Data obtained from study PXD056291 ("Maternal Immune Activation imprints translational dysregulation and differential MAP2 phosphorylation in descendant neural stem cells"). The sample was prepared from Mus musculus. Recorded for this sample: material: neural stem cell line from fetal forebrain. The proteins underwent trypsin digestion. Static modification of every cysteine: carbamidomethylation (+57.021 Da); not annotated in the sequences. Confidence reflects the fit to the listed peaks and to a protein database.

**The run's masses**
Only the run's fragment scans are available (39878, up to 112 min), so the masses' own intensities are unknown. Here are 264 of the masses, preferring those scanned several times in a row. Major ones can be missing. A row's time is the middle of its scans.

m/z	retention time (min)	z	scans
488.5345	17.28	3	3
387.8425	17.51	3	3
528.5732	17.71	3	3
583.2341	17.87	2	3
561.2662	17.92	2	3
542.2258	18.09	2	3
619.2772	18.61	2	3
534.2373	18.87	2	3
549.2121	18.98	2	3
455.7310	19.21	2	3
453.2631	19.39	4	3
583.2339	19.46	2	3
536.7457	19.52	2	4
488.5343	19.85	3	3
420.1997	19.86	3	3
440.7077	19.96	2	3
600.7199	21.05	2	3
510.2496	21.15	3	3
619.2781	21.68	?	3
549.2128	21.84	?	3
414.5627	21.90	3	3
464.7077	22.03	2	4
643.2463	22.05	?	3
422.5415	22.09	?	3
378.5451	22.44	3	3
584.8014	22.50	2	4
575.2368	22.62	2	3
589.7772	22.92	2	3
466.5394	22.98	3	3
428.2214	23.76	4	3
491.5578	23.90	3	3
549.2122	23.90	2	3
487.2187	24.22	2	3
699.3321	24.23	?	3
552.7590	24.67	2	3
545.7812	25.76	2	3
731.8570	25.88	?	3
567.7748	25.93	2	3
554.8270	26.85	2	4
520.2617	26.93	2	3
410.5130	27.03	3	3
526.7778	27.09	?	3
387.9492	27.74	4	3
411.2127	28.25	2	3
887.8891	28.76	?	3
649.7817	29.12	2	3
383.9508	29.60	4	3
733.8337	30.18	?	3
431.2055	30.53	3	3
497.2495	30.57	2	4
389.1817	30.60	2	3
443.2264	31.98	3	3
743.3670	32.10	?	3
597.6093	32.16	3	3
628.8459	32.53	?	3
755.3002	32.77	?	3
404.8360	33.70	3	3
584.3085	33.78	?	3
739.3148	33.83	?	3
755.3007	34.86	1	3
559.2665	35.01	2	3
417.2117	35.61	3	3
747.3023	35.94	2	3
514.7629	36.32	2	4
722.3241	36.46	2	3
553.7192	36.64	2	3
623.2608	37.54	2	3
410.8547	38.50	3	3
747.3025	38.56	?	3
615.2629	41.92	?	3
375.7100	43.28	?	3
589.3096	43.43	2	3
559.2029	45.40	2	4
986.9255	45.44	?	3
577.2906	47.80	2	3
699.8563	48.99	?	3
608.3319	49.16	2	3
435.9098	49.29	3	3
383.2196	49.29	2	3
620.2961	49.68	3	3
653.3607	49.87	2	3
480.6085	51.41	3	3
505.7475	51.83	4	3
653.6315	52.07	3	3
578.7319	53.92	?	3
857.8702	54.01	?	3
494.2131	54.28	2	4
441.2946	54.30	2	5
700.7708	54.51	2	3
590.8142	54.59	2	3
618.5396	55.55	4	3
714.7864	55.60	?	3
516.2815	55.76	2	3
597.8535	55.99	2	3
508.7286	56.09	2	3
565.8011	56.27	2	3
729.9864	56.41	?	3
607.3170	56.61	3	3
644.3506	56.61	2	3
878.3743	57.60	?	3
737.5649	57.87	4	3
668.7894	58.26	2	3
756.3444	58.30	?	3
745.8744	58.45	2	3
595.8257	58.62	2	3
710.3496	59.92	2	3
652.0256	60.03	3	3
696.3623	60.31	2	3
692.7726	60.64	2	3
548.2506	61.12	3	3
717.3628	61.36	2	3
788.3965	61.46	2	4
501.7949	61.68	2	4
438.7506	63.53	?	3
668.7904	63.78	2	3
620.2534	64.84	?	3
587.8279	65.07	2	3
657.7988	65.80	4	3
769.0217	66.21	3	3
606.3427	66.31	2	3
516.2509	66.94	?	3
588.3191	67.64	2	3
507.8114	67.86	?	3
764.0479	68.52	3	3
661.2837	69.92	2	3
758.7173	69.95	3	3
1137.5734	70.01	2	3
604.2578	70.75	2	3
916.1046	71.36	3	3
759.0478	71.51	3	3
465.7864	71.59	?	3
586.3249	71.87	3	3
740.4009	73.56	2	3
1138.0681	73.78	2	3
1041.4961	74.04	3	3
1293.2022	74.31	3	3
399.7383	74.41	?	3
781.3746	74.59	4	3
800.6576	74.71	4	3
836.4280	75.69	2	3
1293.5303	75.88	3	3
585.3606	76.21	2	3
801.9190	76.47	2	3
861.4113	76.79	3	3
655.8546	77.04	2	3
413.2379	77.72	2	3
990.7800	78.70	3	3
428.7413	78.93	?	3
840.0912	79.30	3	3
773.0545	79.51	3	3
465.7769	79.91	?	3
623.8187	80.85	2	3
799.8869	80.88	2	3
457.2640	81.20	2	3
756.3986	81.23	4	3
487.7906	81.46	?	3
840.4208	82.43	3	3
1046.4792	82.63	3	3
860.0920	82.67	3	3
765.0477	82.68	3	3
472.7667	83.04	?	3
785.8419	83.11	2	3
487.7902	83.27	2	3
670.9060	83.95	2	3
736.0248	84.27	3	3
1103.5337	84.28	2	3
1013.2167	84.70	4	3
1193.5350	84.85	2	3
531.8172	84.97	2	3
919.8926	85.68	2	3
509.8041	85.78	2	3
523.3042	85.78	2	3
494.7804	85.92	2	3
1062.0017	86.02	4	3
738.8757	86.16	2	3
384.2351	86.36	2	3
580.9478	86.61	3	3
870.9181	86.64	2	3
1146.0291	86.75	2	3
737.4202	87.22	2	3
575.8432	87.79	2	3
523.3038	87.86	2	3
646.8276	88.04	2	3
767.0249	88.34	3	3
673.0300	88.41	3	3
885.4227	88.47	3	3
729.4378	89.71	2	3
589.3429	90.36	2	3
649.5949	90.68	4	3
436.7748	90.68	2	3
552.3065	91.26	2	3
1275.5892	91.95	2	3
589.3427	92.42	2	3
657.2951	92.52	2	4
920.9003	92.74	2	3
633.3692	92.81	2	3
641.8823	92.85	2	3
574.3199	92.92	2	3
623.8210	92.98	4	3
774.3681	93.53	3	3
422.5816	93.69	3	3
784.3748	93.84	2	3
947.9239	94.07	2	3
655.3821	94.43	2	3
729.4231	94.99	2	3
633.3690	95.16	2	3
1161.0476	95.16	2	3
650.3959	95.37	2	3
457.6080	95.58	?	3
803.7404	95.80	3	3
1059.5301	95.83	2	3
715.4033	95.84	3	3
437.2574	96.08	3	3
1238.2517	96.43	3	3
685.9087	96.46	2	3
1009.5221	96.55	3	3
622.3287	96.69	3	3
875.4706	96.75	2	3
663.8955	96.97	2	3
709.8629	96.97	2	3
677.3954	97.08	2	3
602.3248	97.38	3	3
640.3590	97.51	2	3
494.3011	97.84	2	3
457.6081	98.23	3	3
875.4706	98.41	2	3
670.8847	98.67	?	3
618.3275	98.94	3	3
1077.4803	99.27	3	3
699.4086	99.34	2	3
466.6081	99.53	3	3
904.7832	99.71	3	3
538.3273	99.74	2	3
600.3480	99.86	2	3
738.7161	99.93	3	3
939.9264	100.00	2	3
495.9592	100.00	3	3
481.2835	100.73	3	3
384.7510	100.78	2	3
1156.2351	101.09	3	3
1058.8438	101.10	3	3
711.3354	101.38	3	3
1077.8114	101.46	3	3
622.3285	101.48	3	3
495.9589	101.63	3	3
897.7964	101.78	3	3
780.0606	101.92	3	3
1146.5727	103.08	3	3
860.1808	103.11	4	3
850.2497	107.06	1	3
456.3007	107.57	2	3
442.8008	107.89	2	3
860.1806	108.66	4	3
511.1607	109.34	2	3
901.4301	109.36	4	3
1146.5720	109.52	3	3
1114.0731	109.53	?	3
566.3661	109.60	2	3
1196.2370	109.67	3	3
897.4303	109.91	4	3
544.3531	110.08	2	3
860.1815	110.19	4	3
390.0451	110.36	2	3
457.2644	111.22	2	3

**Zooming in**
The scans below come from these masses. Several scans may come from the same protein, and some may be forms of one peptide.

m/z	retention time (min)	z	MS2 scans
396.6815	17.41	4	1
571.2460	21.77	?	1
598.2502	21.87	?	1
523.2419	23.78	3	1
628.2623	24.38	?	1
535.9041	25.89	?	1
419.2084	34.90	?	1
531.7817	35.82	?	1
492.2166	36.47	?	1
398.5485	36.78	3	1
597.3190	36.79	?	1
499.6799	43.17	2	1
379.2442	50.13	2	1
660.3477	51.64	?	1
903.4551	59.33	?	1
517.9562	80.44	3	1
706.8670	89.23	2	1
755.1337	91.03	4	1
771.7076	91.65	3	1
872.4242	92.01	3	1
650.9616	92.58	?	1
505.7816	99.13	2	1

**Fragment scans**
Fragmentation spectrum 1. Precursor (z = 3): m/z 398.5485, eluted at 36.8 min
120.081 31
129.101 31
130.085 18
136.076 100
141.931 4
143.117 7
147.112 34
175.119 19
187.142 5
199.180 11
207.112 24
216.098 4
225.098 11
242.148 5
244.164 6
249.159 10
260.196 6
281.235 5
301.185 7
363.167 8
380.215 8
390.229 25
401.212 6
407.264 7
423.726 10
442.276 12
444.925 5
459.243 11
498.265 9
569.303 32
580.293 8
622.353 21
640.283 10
Candidate: LYASHSQFIK
How sure: secure, 99%
Fragment matches:
120.081 31 immonium F
129.101 31 y1-18
130.085 18 y1-17
136.076 100 immonium Y
141.931 4 ?
143.117 7 ?
147.112 34 y1
175.119 19 ?
187.142 5 ?
199.180 11 ?
207.112 24 ?
216.098 4 int(SQ)
225.098 11 int(SH)
242.148 5 ?
244.164 6 ?
249.159 10 a2
260.196 6 y2
281.235 5 ?
301.185 7 ?
363.167 8 int(SQF)
380.215 8 ?
390.229 25 ?
401.212 6 ?
407.264 7 y3
423.726 10 y7^2
442.276 12 ?
444.925 5 ?
459.243 11 y8^2
498.265 9 ?
569.303 32 ?
580.293 8 ?
622.353 21 y5
640.283 10 ?

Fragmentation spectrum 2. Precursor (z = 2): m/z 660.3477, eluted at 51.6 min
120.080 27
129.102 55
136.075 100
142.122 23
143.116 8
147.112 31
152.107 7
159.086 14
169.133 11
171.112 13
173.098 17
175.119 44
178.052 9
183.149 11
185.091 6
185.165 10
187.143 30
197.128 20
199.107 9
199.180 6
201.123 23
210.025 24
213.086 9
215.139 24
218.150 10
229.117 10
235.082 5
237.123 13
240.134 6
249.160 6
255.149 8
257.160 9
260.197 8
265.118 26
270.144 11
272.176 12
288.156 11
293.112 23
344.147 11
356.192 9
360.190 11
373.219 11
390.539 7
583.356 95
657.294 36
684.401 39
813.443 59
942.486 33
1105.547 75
Candidate: ITYEETPLPTR
How sure: secure, 99%
Fragment matches:
120.080 27 ?
129.102 55 ?
136.075 100 immonium Y
142.122 23 ?
143.116 8 ?
147.112 31 ?
152.107 7 ?
159.086 14 ?
169.133 11 ?
171.112 13 int(TP-28)
173.098 17 ?
175.119 44 y1
178.052 9 ?
183.149 11 ?
185.091 6 ?
185.165 10 ?
187.143 30 a2
197.128 20 b2-18
199.107 9 int(TP)
199.180 6 ?
201.123 23 ?
210.025 24 ?
213.086 9 ?
215.139 24 b2
218.150 10 ?
229.117 10 ?
235.082 5 ?
237.123 13 int(TY-28)
240.134 6 ?
249.160 6 ?
255.149 8 ?
257.160 9 ?
260.197 8 ?
265.118 26 int(TY)
270.144 11 ?
272.176 12 ?
288.156 11 ?
293.112 23 int(YE)
344.147 11 ?
356.192 9 y3-17
360.190 11 b3-18
373.219 11 y3
390.539 7 ?
583.356 95 y5
657.294 36 ?
684.401 39 y6
813.443 59 y7
942.486 33 y8
1105.547 75 y9

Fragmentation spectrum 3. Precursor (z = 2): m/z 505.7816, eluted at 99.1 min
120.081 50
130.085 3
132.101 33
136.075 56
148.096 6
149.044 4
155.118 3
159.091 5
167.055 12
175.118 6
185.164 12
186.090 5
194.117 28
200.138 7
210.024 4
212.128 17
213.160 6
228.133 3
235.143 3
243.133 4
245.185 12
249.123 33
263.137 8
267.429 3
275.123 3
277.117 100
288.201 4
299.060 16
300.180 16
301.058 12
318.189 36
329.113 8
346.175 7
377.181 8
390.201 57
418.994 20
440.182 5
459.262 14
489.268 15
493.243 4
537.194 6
Candidate: FEIVYNLL
How sure: probable, 95%
Fragment matches:
120.081 50 immonium F
130.085 3 ?
132.101 33 y1
136.075 56 immonium Y
148.096 6 ?
149.044 4 ?
155.118 3 ?
159.091 5 ?
167.055 12 ?
175.118 6 ?
185.164 12 int(IV-28)
186.090 5 ?
194.117 28 ?
200.138 7 int(NL-28)
210.024 4 ?
212.128 17 ?
213.160 6 int(IV)
228.133 3 int(NL)
235.143 3 int(VY-28)
243.133 4 int(EI)
245.185 12 y2
249.123 33 a2
263.137 8 int(VY)
267.429 3 ?
275.123 3 ?
277.117 100 b2
288.201 4 ?
299.060 16 ?
300.180 16 ?
301.058 12 ?
318.189 36 ?
329.113 8 ?
346.175 7 ?
377.181 8 int(VYN)
390.201 57 b3
418.994 20 ?
440.182 5 ?
459.262 14 ?
489.268 15 b4
493.243 4 ?
537.194 6 ?

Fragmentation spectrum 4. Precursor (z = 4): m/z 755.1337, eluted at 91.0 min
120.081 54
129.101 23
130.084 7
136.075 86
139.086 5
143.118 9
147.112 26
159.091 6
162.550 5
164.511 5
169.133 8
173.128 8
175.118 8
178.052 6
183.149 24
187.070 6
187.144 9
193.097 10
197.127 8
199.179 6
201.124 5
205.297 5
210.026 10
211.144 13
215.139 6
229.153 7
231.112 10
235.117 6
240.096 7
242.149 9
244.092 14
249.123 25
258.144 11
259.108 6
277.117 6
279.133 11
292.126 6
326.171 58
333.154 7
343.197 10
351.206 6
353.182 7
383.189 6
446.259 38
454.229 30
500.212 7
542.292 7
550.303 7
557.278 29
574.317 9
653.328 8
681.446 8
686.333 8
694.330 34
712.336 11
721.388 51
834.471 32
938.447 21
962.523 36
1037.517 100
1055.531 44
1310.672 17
Candidate: EFANIHPFVPLDQAQGYQQLFQGLEK
How sure: probable, 90%
Fragment matches:
120.081 54 immonium F
129.101 23 y1-18
130.084 7 y1-17
136.075 86 immonium Y
139.086 5 ?
143.118 9 ?
147.112 26 y1
159.091 6 ?
162.550 5 ?
164.511 5 ?
169.133 8 int(VP-28)
173.128 8 ?
175.118 8 ?
178.052 6 ?
183.149 24 int(PL-28)
187.070 6 ?
187.144 9 ?
193.097 10 ?
197.127 8 int(VP)
199.179 6 ?
201.124 5 ?
205.297 5 ?
210.026 10 ?
211.144 13 int(PL)
215.139 6 ?
229.153 7 ?
231.112 10 ?
235.117 6 int(HP)
240.096 7 ?
242.149 9 int(QL)
244.092 14 int(DQ)
249.123 25 a2
258.144 11 y2-18
259.108 6 b2-18
277.117 6 b2
279.133 11 ?
292.126 6 int(YQ)
326.171 58 int(PLD)
333.154 7 int(FAN)
343.197 10 ?
351.206 6 ?
353.182 7 ?
383.189 6 ?
446.259 38 y4
454.229 30 int(PLDQ)
500.212 7 ?
542.292 7 ?
550.303 7 ?
557.278 29 b5-18
574.317 9 y5
653.328 8 ?
681.446 8 ?
686.333 8 ?
694.330 34 b6-18
712.336 11 b6
721.388 51 y6
834.471 32 y7
938.447 21 b8-18
962.523 36 y8
1037.517 100 b9-18
1055.531 44 b9
1310.672 17 y11

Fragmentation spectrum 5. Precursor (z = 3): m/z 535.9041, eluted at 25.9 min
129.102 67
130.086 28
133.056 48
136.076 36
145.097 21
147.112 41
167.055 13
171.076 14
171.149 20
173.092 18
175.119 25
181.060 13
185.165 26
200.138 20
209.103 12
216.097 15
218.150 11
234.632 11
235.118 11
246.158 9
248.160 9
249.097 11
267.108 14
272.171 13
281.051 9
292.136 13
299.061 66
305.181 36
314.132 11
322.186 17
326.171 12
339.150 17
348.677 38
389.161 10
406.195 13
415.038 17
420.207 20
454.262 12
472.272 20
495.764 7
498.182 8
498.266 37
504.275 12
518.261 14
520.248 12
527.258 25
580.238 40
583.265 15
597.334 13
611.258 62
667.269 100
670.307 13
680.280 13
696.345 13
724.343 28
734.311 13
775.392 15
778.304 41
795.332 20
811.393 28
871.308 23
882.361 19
Candidate: LAHECLSQSCDSAK
How sure: secure, 99%
Fragment matches:
129.102 67 y1-18
130.086 28 y1-17
133.056 48 ?
136.076 36 ?
145.097 21 ?
147.112 41 y1
167.055 13 ?
171.076 14 ?
171.149 20 ?
173.092 18 ?
175.119 25 ?
181.060 13 ?
185.165 26 ?
200.138 20 y2-18
209.103 12 ?
216.097 15 ?
218.150 11 y2
234.632 11 ?
235.118 11 ?
246.158 9 ?
248.160 9 ?
249.097 11 ?
267.108 14 ?
272.171 13 ?
281.051 9 ?
292.136 13 ?
299.061 66 ?
305.181 36 y3
314.132 11 ?
322.186 17 b3
326.171 12 ?
339.150 17 ?
348.677 38 ?
389.161 10 y7-18^2
406.195 13 b7^2
415.038 17 ?
420.207 20 y4
454.262 12 ?
472.272 20 ?
495.764 7 ?
498.182 8 ?
498.266 37 ?
504.275 12 ?
518.261 14 ?
520.248 12 ?
527.258 25 ?
580.238 40 y5
583.265 15 a5
597.334 13 ?
611.258 62 b5
667.269 100 y6
670.307 13 ?
680.280 13 ?
696.345 13 a6
724.343 28 b6
734.311 13 ?
775.392 15 ?
778.304 41 y7-17
795.332 20 y7
811.393 28 ?
871.308 23 ?
882.361 19 y8

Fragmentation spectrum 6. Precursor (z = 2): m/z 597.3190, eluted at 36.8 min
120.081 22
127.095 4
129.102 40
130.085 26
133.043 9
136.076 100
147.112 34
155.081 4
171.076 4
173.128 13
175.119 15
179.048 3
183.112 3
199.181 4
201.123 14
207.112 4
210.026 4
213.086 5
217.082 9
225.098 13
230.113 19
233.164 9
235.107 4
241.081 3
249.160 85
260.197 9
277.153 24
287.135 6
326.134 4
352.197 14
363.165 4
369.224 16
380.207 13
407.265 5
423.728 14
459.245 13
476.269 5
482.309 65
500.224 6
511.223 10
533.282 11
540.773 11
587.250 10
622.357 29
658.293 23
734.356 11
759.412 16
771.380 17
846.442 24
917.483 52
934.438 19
The same neutral mass as scan 1, at another charge and at about the same time. The peaks in common include scan 1's y1, y2, y3, y5, y7^2 and y8^2.
Candidate: LYASHSQFIK
How sure: secure, 99%
Fragment matches:
120.081 22 immonium F
127.095 4 ?
129.102 40 y1-18
130.085 26 y1-17
133.043 9 ?
136.076 100 immonium Y
147.112 34 y1
155.081 4 ?
171.076 4 ?
173.128 13 ?
175.119 15 ?
179.048 3 ?
183.112 3 ?
199.181 4 ?
201.123 14 ?
207.112 4 int(YA-28)
210.026 4 ?
213.086 5 ?
217.082 9 ?
225.098 13 int(SH)
230.113 19 ?
233.164 9 ?
235.107 4 int(YA)
241.081 3 ?
249.160 85 a2
260.197 9 y2
277.153 24 b2
287.135 6 ?
326.134 4 ?
352.197 14 ?
363.165 4 int(SQF)
369.224 16 ?
380.207 13 y6^2
407.265 5 y3
423.728 14 y7^2
459.245 13 y8^2
476.269 5 ?
482.309 65 ?
500.224 6 int(HSQF)
511.223 10 ?
533.282 11 ?
540.773 11 y9^2
587.250 10 ?
622.357 29 y5
658.293 23 ?
734.356 11 ?
759.412 16 y6
771.380 17 ?
846.442 24 y7
917.483 52 y8
934.438 19 b8

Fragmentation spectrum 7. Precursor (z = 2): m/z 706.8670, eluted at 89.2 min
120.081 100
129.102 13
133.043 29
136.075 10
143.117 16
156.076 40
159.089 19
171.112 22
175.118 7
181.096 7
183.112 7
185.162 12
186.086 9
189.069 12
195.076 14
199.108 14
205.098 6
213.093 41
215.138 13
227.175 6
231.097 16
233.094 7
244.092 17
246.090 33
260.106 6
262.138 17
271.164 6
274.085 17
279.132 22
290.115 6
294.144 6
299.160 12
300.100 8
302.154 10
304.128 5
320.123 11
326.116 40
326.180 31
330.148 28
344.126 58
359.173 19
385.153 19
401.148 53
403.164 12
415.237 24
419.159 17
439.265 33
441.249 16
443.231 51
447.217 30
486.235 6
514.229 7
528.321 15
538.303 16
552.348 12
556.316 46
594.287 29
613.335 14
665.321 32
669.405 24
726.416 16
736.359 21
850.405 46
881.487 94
Candidate: ETMGIPTMILLGH
How sure: secure, 99%
Fragment matches:
120.081 100 ?
129.102 13 ?
133.043 29 ?
136.075 10 ?
143.117 16 ?
156.076 40 y1
159.089 19 ?
171.112 22 ?
175.118 7 ?
181.096 7 ?
183.112 7 ?
185.162 12 ?
186.086 9 ?
189.069 12 ?
195.076 14 ?
199.108 14 ?
205.098 6 ?
213.093 41 ?
215.138 13 ?
227.175 6 ?
231.097 16 b2
233.094 7 ?
244.092 17 ?
246.090 33 ?
260.106 6 ?
262.138 17 ?
271.164 6 ?
274.085 17 ?
279.132 22 ?
290.115 6 int(TMG)
294.144 6 ?
299.160 12 ?
300.100 8 ?
302.154 10 int(MGI)
304.128 5 ?
320.123 11 ?
326.116 40 ?
326.180 31 y3
330.148 28 int(PTM)
344.126 58 b3-18
359.173 19 ?
385.153 19 ?
401.148 53 b4-18
403.164 12 ?
415.237 24 ?
419.159 17 b4
439.265 33 y4
441.249 16 y8^2
443.231 51 int(IPTM)
447.217 30 ?
486.235 6 ?
514.229 7 b5-18
528.321 15 ?
538.303 16 ?
552.348 12 y5
556.316 46 int(PTMIL)
594.287 29 ?
613.335 14 ?
665.321 32 ?
669.405 24 ?
726.416 16 ?
736.359 21 ?
850.405 46 ?
881.487 94 y8

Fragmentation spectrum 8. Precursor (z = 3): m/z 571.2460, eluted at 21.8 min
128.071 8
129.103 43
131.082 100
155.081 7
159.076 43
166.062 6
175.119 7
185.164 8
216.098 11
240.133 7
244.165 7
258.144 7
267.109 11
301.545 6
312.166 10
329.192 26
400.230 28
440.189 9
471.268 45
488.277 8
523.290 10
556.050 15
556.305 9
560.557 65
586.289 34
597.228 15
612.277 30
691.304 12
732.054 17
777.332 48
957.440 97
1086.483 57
Candidate: SAGDASHEGGGAEDAAGPR
How sure: secure, 99%
Fragment matches:
128.071 8 ?
129.103 43 ?
131.082 100 a2
155.081 7 int(GP)
159.076 43 b2
166.062 6 ?
175.119 7 y1
185.164 8 ?
216.098 11 b3
240.133 7 ?
244.165 7 ?
258.144 7 ?
267.109 11 int(HE)
301.545 6 ?
312.166 10 y3-17
329.192 26 y3
400.230 28 y4
440.189 9 ?
471.268 45 y5
488.277 8 ?
523.290 10 ?
556.050 15 ?
556.305 9 ?
560.557 65 ?
586.289 34 y6
597.228 15 ?
612.277 30 y13^2
691.304 12 y15^2
732.054 17 ?
777.332 48 y17^2
957.440 97 y11
1086.483 57 y12

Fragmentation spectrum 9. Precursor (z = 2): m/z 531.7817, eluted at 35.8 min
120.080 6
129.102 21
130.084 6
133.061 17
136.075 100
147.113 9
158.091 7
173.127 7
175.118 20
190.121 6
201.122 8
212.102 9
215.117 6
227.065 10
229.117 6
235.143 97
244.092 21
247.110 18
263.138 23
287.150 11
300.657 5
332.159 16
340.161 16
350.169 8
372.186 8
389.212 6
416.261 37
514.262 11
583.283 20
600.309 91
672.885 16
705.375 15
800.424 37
Candidate: YVSLPNQNK
How sure: secure, 99%
Fragment matches:
120.080 6 ?
129.102 21 y1-18
130.084 6 y1-17
133.061 17 ?
136.075 100 immonium Y
147.113 9 y1
158.091 7 ?
173.127 7 int(SL-28)
175.118 20 ?
190.121 6 ?
201.122 8 int(SL)
212.102 9 int(PN)
215.117 6 ?
227.065 10 ?
229.117 6 ?
235.143 97 a2
244.092 21 ?
247.110 18 ?
263.138 23 b2
287.150 11 ?
300.657 5 y5^2
332.159 16 b3-18
340.161 16 int(PNQ)
350.169 8 b3
372.186 8 y3-17
389.212 6 y3
416.261 37 ?
514.262 11 ?
583.283 20 y5-17
600.309 91 y5
672.885 16 ?
705.375 15 ?
800.424 37 y7

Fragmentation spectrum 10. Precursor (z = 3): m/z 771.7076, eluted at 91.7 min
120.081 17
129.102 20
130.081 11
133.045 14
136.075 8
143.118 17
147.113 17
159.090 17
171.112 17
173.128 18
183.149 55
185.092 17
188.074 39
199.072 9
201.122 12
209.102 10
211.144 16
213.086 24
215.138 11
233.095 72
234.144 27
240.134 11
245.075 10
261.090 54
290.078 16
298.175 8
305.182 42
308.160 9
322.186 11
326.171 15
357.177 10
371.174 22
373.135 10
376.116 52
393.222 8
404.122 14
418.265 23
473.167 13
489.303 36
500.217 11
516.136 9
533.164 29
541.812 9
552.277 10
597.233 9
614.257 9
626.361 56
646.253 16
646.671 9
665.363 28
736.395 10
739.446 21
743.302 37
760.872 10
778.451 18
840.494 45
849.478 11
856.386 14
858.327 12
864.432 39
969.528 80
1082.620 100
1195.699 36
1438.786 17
Candidate: MEDPICENEILETLHAIASK
How sure: secure, 99%
Fragment matches:
120.081 17 ?
129.102 20 y1-18
130.081 11 ?
133.045 14 ?
136.075 8 ?
143.118 17 ?
147.113 17 y1
159.090 17 ?
171.112 17 ?
173.128 18 ?
183.149 55 int(PI-28)
185.092 17 int(DP-28)
188.074 39 ?
199.072 9 ?
201.122 12 y4-17^2
209.102 10 int(HA)
211.144 16 int(PI)
213.086 24 int(DP)
215.138 11 int(TL)
233.095 72 a2
234.144 27 y2
240.134 11 ?
245.075 10 int(ED)
261.090 54 b2
290.078 16 int(CE)
298.175 8 ?
305.182 42 y3
308.160 9 ?
322.186 11 int(LHA)
326.171 15 int(DPI)
357.177 10 int(NEI)
371.174 22 int(PIC)
373.135 10 int(ENE)
376.116 52 b3
393.222 8 int(HAIA)
404.122 14 int(CEN)
418.265 23 y4
473.167 13 b4
489.303 36 y5
500.217 11 int(PICE)
516.136 9 ?
533.164 29 int(CENE)
541.812 9 y10^2
552.277 10 ?
597.233 9 ?
614.257 9 int(PICEN)
626.361 56 y6
646.253 16 ?
646.671 9 y17^3
665.363 28 ?
736.395 10 ?
739.446 21 y7
743.302 37 int(PICENE)
760.872 10 ?
778.451 18 ?
840.494 45 y8
849.478 11 ?
856.386 14 ?
858.327 12 ?
864.432 39 y15^2
969.528 80 y9
1082.620 100 y10
1195.699 36 y11
1438.786 17 y13

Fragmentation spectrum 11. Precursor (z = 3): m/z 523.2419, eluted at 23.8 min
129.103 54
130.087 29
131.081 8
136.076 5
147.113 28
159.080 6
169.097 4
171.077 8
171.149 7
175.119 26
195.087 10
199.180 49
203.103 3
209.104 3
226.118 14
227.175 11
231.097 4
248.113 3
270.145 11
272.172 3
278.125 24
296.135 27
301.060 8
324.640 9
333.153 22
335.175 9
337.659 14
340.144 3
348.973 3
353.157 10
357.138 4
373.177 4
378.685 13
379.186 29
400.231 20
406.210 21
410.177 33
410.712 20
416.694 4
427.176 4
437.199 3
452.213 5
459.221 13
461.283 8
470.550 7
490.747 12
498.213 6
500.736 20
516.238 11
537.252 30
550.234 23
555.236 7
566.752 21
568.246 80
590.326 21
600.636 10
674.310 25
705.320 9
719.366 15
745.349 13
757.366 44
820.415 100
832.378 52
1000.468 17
Candidate: SAHGTNPASAHMAGMK
How sure: secure, 99%
Fragment matches:
129.103 54 y1-18
130.087 29 y1-17
131.081 8 a2
136.076 5 ?
147.113 28 y1
159.080 6 ?
169.097 4 int(PA)
171.077 8 ?
171.149 7 ?
175.119 26 ?
195.087 10 int(HG)
199.180 49 ?
203.103 3 ?
209.104 3 int(AH)
226.118 14 ?
227.175 11 ?
231.097 4 ?
248.113 3 ?
270.145 11 ?
272.172 3 ?
278.125 24 b3-18
296.135 27 b3
301.060 8 ?
324.640 9 b7-17^2
333.153 22 b7^2
335.175 9 y3
337.659 14 y6^2
340.144 3 int(AHM)
348.973 3 ?
353.157 10 b4
357.138 4 ?
373.177 4 y7^2
378.685 13 ?
379.186 29 ?
400.231 20 ?
406.210 21 y4
410.177 33 int(HGTN)
410.712 20 ?
416.694 4 y8^2
427.176 4 int(SAHM)
437.199 3 ?
452.213 5 y9^2
459.221 13 ?
461.283 8 ?
470.550 7 y14^3
490.747 12 ?
498.213 6 ?
500.736 20 y10^2
516.238 11 b11^2
537.252 30 y5
550.234 23 b6-18
555.236 7 ?
566.752 21 ?
568.246 80 b6
590.326 21 ?
600.636 10 ?
674.310 25 y6
705.320 9 y14^2
719.366 15 ?
745.349 13 y7
757.366 44 ?
820.415 100 ?
832.378 52 y8
1000.468 17 y10
Apparently also in the isolation window: LITEEASKR (2+), giving y1 175.12, b2 227.18, y4 461.28, y5 590.33, y6 719.37, y7 820.42

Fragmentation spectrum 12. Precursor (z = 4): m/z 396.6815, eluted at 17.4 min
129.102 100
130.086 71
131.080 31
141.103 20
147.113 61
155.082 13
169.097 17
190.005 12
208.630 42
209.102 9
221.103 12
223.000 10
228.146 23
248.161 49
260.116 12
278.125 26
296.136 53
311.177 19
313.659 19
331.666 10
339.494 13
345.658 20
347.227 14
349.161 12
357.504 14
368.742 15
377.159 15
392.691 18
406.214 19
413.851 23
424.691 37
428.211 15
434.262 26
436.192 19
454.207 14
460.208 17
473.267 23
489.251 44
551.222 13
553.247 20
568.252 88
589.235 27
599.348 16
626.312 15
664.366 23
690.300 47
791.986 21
Compared with scan 11, this peptide measures about 15.99 Da heavier. The peaks in common include scan 11's b3, b6, y1 and y4. Moved by the same mass, divided by the ion's charge: that scan's y5 to 553.25, y6 to 690.30, y6^2 to 345.66, y8^2 to 424.69, y9^2 to 460.21.
Candidate: SAHGTNPASAHM(ox)AGMK
How sure: probable, 95%
Fragment matches:
129.102 100 y1-18
130.086 71 y1-17
131.080 31 a2
141.103 20 int(PA-28)
147.113 61 y1
155.082 13 ?
169.097 17 int(PA)
190.005 12 ?
208.630 42 ?
209.102 9 int(AH)
221.103 12 ?
223.000 10 ?
228.146 23 ?
248.161 49 ?
260.116 12 ?
278.125 26 b3-18
296.136 53 b3
311.177 19 ?
313.659 19 y6-64^2
331.666 10 ?
339.494 13 y10^3
345.658 20 y6^2
347.227 14 ?
349.161 12 ?
357.504 14 ?
368.742 15 ?
377.159 15 ?
392.691 18 y8-64^2
406.214 19 y4
413.851 23 ?
424.691 37 y8^2
428.211 15 y9-64^2
434.262 26 ?
436.192 19 b14^3
454.207 14 b5
460.208 17 y9^2
473.267 23 ?
489.251 44 y5-64
551.222 13 b6-17
553.247 20 y5
568.252 88 b6
589.235 27 ?
599.348 16 ?
626.312 15 y6-64
664.366 23 ?
690.300 47 y6
791.986 21 ?

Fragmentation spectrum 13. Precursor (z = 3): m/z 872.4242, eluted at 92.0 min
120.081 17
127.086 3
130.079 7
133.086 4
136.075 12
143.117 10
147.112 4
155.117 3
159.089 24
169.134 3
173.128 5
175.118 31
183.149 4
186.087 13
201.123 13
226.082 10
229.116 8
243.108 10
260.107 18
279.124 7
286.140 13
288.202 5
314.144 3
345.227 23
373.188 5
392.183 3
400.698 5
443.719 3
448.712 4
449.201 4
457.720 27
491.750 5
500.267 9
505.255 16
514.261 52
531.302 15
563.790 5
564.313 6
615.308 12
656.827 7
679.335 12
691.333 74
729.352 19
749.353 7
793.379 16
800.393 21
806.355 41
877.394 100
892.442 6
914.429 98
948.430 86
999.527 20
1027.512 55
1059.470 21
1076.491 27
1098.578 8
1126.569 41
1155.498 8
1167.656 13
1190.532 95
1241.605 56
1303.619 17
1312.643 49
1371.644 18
Candidate: ERESLNANIVDAINQAADCWGIR
How sure: secure, 98%
Fragment matches:
120.081 17 ?
127.086 3 ?
130.079 7 ?
133.086 4 ?
136.075 12 ?
143.117 10 ?
147.112 4 ?
155.117 3 ?
159.089 24 immonium W
169.134 3 ?
173.128 5 int(SL-28)
175.118 31 y1
183.149 4 ?
186.087 13 int(NA)
201.123 13 int(SL)
226.082 10 ?
229.116 8 ?
243.108 10 int(NQ)
260.107 18 ?
279.124 7 ?
286.140 13 int(VDA)
288.202 5 y2
314.144 3 int(NQA)
345.227 23 y3
373.188 5 ?
392.183 3 b7-17^2
400.698 5 b7^2
443.719 3 ?
448.712 4 b8-18^2
449.201 4 b8-17^2
457.720 27 b8^2
491.750 5 ?
500.267 9 ?
505.255 16 b9-18^2
514.261 52 b9^2
531.302 15 y4
563.790 5 b10^2
564.313 6 ?
615.308 12 b5
656.827 7 b12^2
679.335 12 ?
691.333 74 y5
729.352 19 b6
749.353 7 ?
793.379 16 ?
800.393 21 b7
806.355 41 y6
877.394 100 y7
892.442 6 ?
914.429 98 b8
948.430 86 y8
999.527 20 ?
1027.512 55 b9
1059.470 21 y9-17
1076.491 27 y9
1098.578 8 ?
1126.569 41 b10
1155.498 8 ?
1167.656 13 ?
1190.532 95 y10
1241.605 56 b11
1303.619 17 y11
1312.643 49 b12
1371.644 18 ?

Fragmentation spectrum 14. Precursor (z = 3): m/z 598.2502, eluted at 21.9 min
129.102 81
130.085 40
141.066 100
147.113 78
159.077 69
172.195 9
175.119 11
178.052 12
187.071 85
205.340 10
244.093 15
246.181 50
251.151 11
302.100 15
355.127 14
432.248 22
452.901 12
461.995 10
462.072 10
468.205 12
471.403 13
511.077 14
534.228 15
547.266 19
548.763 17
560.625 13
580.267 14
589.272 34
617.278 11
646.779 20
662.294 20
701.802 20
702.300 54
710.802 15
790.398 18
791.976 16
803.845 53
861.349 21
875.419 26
Candidate: ADGEQDEEEKDDGEVK
How sure: secure, 99%
Fragment matches:
129.102 81 y1-18
130.085 40 y1-17
141.066 100 ?
147.113 78 y1
159.077 69 a2
172.195 9 ?
175.119 11 ?
178.052 12 ?
187.071 85 b2
205.340 10 ?
244.093 15 b3
246.181 50 y2
251.151 11 ?
302.100 15 int(DGE)
355.127 14 b4-18
432.248 22 y4
452.901 12 ?
461.995 10 ?
462.072 10 ?
468.205 12 ?
471.403 13 ?
511.077 14 ?
534.228 15 ?
547.266 19 y5
548.763 17 ?
560.625 13 ?
580.267 14 y10-18^2
589.272 34 y10^2
617.278 11 ?
646.779 20 y11^2
662.294 20 y6
701.802 20 y12-18^2
702.300 54 y12-17^2
710.802 15 y12^2
790.398 18 y7
791.976 16 ?
803.845 53 y14^2
861.349 21 y15^2
875.419 26 ?

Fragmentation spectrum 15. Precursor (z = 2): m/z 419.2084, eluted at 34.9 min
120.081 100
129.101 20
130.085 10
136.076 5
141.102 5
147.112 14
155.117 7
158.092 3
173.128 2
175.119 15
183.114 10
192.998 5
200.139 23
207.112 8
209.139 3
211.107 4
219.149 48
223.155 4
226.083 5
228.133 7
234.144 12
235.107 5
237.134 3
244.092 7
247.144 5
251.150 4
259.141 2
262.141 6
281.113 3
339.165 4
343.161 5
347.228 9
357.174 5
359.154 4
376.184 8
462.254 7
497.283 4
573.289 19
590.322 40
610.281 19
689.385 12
Candidate: NISFNDK
How sure: uncertain, 45%
Fragment matches:
120.081 100 immonium F
129.101 20 y1-18
130.085 10 y1-17
136.076 5 ?
141.102 5 ?
147.112 14 y1
155.117 7 ?
158.092 3 ?
173.128 2 ?
175.119 15 ?
183.114 10 ?
192.998 5 ?
200.139 23 a2
207.112 8 int(SF-28)
209.139 3 ?
211.107 4 b2-17
219.149 48 ?
223.155 4 ?
226.083 5 ?
228.133 7 b2
234.144 12 ?
235.107 5 int(SF)
237.134 3 ?
244.092 7 ?
247.144 5 ?
251.150 4 ?
259.141 2 ?
262.141 6 y2
281.113 3 ?
339.165 4 ?
343.161 5 ?
347.228 9 ?
357.174 5 ?
359.154 4 y3-17
376.184 8 y3
462.254 7 ?
497.283 4 ?
573.289 19 ?
590.322 40 ?
610.281 19 y5
689.385 12 ?

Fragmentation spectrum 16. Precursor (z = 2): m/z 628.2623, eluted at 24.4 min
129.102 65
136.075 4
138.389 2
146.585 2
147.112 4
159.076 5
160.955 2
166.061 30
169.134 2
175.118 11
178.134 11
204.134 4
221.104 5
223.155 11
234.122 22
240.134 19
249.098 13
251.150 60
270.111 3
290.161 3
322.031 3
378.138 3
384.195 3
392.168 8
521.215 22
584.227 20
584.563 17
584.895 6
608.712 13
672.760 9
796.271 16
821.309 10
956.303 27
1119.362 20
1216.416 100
Candidate: KPYECGECGR
How sure: probable, 90%
Fragment matches:
129.102 65 ?
136.075 4 immonium Y
138.389 2 ?
146.585 2 ?
147.112 4 ?
159.076 5 ?
160.955 2 ?
166.061 30 ?
169.134 2 ?
175.118 11 y1
178.134 11 ?
204.134 4 ?
221.104 5 ?
223.155 11 ?
234.122 22 ?
240.134 19 ?
249.098 13 ?
251.150 60 ?
270.111 3 ?
290.161 3 ?
322.031 3 ?
378.138 3 ?
384.195 3 ?
392.168 8 y3
521.215 22 y4
584.227 20 ?
584.563 17 ?
584.895 6 ?
608.712 13 ?
672.760 9 ?
796.271 16 ?
821.309 10 ?
956.303 27 ?
1119.362 20 ?
1216.416 100 ?

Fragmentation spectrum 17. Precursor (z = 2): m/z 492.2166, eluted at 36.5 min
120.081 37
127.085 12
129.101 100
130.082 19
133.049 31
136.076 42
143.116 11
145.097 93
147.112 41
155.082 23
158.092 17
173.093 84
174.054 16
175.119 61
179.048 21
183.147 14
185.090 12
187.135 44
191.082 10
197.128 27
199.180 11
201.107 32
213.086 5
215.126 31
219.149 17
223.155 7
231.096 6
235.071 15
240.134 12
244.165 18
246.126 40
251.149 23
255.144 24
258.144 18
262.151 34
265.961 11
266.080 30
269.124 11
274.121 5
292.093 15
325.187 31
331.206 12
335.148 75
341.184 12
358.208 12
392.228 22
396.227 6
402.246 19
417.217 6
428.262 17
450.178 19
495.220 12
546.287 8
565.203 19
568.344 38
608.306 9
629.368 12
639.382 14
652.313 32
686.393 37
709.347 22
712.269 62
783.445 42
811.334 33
Candidate: TAVFDDCR
How sure: secure, 99%
Fragment matches:
120.081 37 immonium F
127.085 12 ?
129.101 100 ?
130.082 19 ?
133.049 31 ?
136.076 42 ?
143.116 11 ?
145.097 93 a2
147.112 41 ?
155.082 23 b2-18
158.092 17 y1-17
173.093 84 b2
174.054 16 ?
175.119 61 y1
179.048 21 ?
183.147 14 ?
185.090 12 ?
187.135 44 ?
191.082 10 ?
197.128 27 ?
199.180 11 ?
201.107 32 ?
213.086 5 ?
215.126 31 ?
219.149 17 ?
223.155 7 ?
231.096 6 ?
235.071 15 ?
240.134 12 ?
244.165 18 a3
246.126 40 ?
251.149 23 ?
255.144 24 ?
258.144 18 ?
262.151 34 ?
265.961 11 ?
266.080 30 ?
269.124 11 ?
274.121 5 ?
292.093 15 ?
325.187 31 ?
331.206 12 ?
335.148 75 y2
341.184 12 ?
358.208 12 ?
392.228 22 ?
396.227 6 ?
402.246 19 ?
417.217 6 ?
428.262 17 ?
450.178 19 y3
495.220 12 ?
546.287 8 ?
565.203 19 y4
568.344 38 ?
608.306 9 ?
629.368 12 ?
639.382 14 ?
652.313 32 ?
686.393 37 ?
709.347 22 ?
712.269 62 y5
783.445 42 ?
811.334 33 y6

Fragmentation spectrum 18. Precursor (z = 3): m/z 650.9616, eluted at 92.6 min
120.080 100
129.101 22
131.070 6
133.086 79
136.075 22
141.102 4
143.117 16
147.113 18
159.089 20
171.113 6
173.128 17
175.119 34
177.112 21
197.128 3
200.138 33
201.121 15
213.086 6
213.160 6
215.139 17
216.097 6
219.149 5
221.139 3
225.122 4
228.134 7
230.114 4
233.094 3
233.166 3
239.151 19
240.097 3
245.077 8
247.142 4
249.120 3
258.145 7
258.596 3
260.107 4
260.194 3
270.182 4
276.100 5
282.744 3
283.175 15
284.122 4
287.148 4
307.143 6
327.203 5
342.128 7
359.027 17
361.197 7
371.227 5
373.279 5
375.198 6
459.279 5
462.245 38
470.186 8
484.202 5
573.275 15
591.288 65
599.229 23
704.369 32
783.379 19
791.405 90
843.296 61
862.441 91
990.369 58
Candidate: DPEGAEDEFVASIETWR
How sure: secure, 99%
Fragment matches:
120.080 100 immonium F
129.101 22 ?
131.070 6 ?
133.086 79 ?
136.075 22 ?
141.102 4 ?
143.117 16 int(VA-28)
147.113 18 ?
159.089 20 immonium W
171.113 6 int(VA)
173.128 17 int(SI-28)
175.119 34 y1
177.112 21 ?
197.128 3 ?
200.138 33 ?
201.121 15 int(SI)
213.086 6 b2
213.160 6 ?
215.139 17 ?
216.097 6 ?
219.149 5 int(FV-28)
221.139 3 ?
225.122 4 ?
228.134 7 ?
230.114 4 ?
233.094 3 ?
233.166 3 ?
239.151 19 ?
240.097 3 ?
245.077 8 int(ED)
247.142 4 int(FV)
249.120 3 ?
258.145 7 int(VAS)
258.596 3 ?
260.107 4 ?
260.194 3 ?
270.182 4 ?
276.100 5 ?
282.744 3 ?
283.175 15 ?
284.122 4 int(PEG)
287.148 4 ?
307.143 6 ?
327.203 5 ?
342.128 7 b3
359.027 17 ?
361.197 7 y2
371.227 5 int(VASI)
373.279 5 ?
375.198 6 ?
459.279 5 ?
462.245 38 y3
470.186 8 b5
484.202 5 int(PEGAE)
573.275 15 y4-18
591.288 65 y4
599.229 23 b6
704.369 32 y5
783.379 19 ?
791.405 90 y6
843.296 61 b8
862.441 91 y7
990.369 58 b9

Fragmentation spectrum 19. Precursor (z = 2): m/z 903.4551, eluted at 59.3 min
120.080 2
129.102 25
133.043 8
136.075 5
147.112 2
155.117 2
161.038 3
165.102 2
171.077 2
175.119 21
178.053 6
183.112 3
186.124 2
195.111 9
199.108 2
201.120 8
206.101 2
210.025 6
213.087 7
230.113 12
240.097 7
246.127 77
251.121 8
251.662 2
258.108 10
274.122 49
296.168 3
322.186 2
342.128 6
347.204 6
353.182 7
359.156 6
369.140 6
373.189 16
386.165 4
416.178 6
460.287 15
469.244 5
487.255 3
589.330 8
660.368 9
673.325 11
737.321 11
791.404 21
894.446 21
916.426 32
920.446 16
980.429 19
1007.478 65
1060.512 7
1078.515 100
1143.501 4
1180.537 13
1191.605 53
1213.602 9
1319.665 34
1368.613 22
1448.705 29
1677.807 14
Candidate: KTQEQLASEMAELTAR
How sure: secure, 99%
Fragment matches:
120.080 2 ?
129.102 25 ?
133.043 8 ?
136.075 5 ?
147.112 2 ?
155.117 2 ?
161.038 3 ?
165.102 2 ?
171.077 2 ?
175.119 21 y1
178.053 6 ?
183.112 3 ?
186.124 2 ?
195.111 9 ?
199.108 2 ?
201.120 8 ?
206.101 2 ?
210.025 6 ?
213.087 7 ?
230.113 12 int(TQ)
240.097 7 int(QE-18)
246.127 77 ?
251.121 8 ?
251.662 2 ?
258.108 10 int(QE)
274.122 49 ?
296.168 3 ?
322.186 2 ?
342.128 6 ?
347.204 6 y3
353.182 7 ?
359.156 6 int(TQE)
369.140 6 ?
373.189 16 ?
386.165 4 int(QEQ)
416.178 6 ?
460.287 15 y4
469.244 5 b4-18
487.255 3 b4
589.330 8 y5
660.368 9 y6
673.325 11 ?
737.321 11 ?
791.404 21 y7
894.446 21 p-18^2
916.426 32 ?
920.446 16 y8
980.429 19 ?
1007.478 65 y9
1060.512 7 y10-18
1078.515 100 y10
1143.501 4 ?
1180.537 13 ?
1191.605 53 y11
1213.602 9 ?
1319.665 34 y12
1368.613 22 ?
1448.705 29 y13
1677.807 14 y15

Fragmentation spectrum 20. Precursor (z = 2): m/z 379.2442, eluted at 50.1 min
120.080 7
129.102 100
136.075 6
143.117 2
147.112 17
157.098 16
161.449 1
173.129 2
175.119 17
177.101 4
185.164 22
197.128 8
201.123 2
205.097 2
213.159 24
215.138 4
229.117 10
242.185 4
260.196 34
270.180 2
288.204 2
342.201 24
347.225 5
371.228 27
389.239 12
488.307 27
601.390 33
Candidate: GVLVELK
How sure: secure, 99%
Fragment matches:
120.080 7 ?
129.102 100 a2
136.075 6 ?
143.117 2 ?
147.112 17 y1
157.098 16 b2
161.449 1 ?
173.129 2 ?
175.119 17 ?
177.101 4 ?
185.164 22 int(VL-28)
197.128 8 ?
201.123 2 int(VE-28)
205.097 2 ?
213.159 24 int(VL)
215.138 4 ?
229.117 10 int(VE)
242.185 4 a3
260.196 34 y2
270.180 2 b3
288.204 2 ?
342.201 24 int(LVE)
347.225 5 ?
371.228 27 y3-18
389.239 12 y3
488.307 27 y4
601.390 33 y5

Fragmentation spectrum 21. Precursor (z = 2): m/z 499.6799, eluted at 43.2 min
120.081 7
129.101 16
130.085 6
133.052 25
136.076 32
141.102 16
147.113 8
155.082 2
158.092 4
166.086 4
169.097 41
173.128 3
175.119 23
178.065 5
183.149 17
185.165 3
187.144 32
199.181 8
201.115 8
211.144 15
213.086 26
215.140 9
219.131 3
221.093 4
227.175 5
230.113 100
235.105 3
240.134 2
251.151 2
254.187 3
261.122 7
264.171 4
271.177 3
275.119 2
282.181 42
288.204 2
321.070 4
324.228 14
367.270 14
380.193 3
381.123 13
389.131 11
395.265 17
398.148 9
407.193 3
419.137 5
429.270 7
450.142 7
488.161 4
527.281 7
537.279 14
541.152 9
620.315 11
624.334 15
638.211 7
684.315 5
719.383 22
Candidate: YGCCPMPN
How sure: probable, 95%
Fragment matches:
120.081 7 ?
129.101 16 ?
130.085 6 ?
133.052 25 ?
136.076 32 immonium Y
141.102 16 ?
147.113 8 ?
155.082 2 ?
158.092 4 ?
166.086 4 ?
169.097 41 ?
173.128 3 ?
175.119 23 ?
178.065 5 ?
183.149 17 ?
185.165 3 ?
187.144 32 ?
199.181 8 ?
201.115 8 ?
211.144 15 ?
213.086 26 y2-17
215.140 9 ?
219.131 3 ?
221.093 4 b2
227.175 5 ?
230.113 100 y2
235.105 3 ?
240.134 2 ?
251.151 2 ?
254.187 3 ?
261.122 7 ?
264.171 4 ?
271.177 3 ?
275.119 2 ?
282.181 42 ?
288.204 2 ?
321.070 4 ?
324.228 14 ?
367.270 14 ?
380.193 3 ?
381.123 13 b3
389.131 11 int(CPM)
395.265 17 ?
398.148 9 ?
407.193 3 ?
419.137 5 ?
429.270 7 ?
450.142 7 ?
488.161 4 ?
527.281 7 ?
537.279 14 ?
541.152 9 b4
620.315 11 ?
624.334 15 ?
638.211 7 b5
684.315 5 ?
719.383 22 ?

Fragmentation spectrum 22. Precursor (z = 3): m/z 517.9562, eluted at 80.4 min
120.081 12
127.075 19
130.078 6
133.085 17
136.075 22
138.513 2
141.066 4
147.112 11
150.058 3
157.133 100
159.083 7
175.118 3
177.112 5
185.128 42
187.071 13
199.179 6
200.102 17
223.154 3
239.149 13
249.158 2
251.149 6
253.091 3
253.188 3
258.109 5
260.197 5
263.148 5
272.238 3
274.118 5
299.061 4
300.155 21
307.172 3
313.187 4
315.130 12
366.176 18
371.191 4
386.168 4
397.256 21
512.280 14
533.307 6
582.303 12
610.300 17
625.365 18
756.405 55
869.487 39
Candidate: ALLADAQIMLDHLK
How sure: secure, 99%
Fragment matches:
120.081 12 ?
127.075 19 ?
130.078 6 ?
133.085 17 ?
136.075 22 ?
138.513 2 ?
141.066 4 ?
147.112 11 y1
150.058 3 ?
157.133 100 a2
159.083 7 ?
175.118 3 ?
177.112 5 ?
185.128 42 b2
187.071 13 int(AD)
199.179 6 ?
200.102 17 int(AQ)
223.154 3 int(HL-28)
239.149 13 ?
249.158 2 ?
251.149 6 int(HL)
253.091 3 int(DH)
253.188 3 ?
258.109 5 int(ADA)
260.197 5 y2
263.148 5 ?
272.238 3 ?
274.118 5 ?
299.061 4 ?
300.155 21 int(LAD)
307.172 3 ?
313.187 4 y5^2
315.130 12 int(DAQ)
366.176 18 int(LDH)
371.191 4 int(LADA)
386.168 4 int(ADAQ)
397.256 21 y3
512.280 14 y4
533.307 6 ?
582.303 12 ?
610.300 17 ?
625.365 18 y5
756.405 55 y6
869.487 39 y7

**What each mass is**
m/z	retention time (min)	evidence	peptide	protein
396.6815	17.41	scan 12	SAHGTNPASAHM(ox)AGMK	Gldc
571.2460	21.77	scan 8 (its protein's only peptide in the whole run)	SAGDASHEGGGAEDAAGPR	Fmn2 (rests on one peptide)
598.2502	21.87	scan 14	ADGEQDEEEKDDGEVK	Ccar1
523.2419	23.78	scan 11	SAHGTNPASAHMAGMK	Gldc
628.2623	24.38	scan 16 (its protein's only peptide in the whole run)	KPYECGECGR	Znf250 (or a close relative) (rests on one peptide)
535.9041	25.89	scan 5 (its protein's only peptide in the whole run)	LAHECLSQSCDSAK	Med29 (rests on one peptide)
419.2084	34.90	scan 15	NISFNDK (only a guess)	Msn (or a close relative), if the peptide is right
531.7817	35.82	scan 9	YVSLPNQNK	Abhd4
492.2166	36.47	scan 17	TAVFDDCR	Stxbp3
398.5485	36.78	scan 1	LYASHSQFIK	Nudt9
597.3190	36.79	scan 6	LYASHSQFIK	Nudt9
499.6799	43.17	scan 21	YGCCPMPN	Grn
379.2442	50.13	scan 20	GVLVELK	Gldc
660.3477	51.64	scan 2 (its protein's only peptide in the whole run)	ITYEETPLPTR	Cln5 (rests on one peptide)
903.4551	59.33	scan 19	KTQEQLASEMAELTAR	Msn
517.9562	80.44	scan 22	ALLADAQIMLDHLK	Myo18a
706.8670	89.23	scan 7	ETMGIPTMILLGH	Abhd4
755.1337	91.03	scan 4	EFANIHPFVPLDQAQGYQQLFQGLEK	Gldc
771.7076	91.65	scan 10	MEDPICENEILETLHAIASK	Gldc
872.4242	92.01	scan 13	ERESLNANIVDAINQAADCWGIR	Stoml2
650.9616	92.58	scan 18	DPEGAEDEFVASIETWR	Abhd4
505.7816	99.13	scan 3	FEIVYNLL	Ndufs3

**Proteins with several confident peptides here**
- Scans 4, 10, 11, 12 and 20: 4 peptides of Glycine dehydrogenase (decarboxylating), mitochondrial (Gldc, Q91W43). These scans cover residues 112-131, 246-252, 580-605 and 654-669 of its 1025 residues.
- Scans 7, 9 and 18: 3 peptides of (Lyso)-N-acylphosphatidylethanolamine lipase (Abhd4, Q8VD66). These scans cover residues 47-55 and 116-145 of its 342 residues.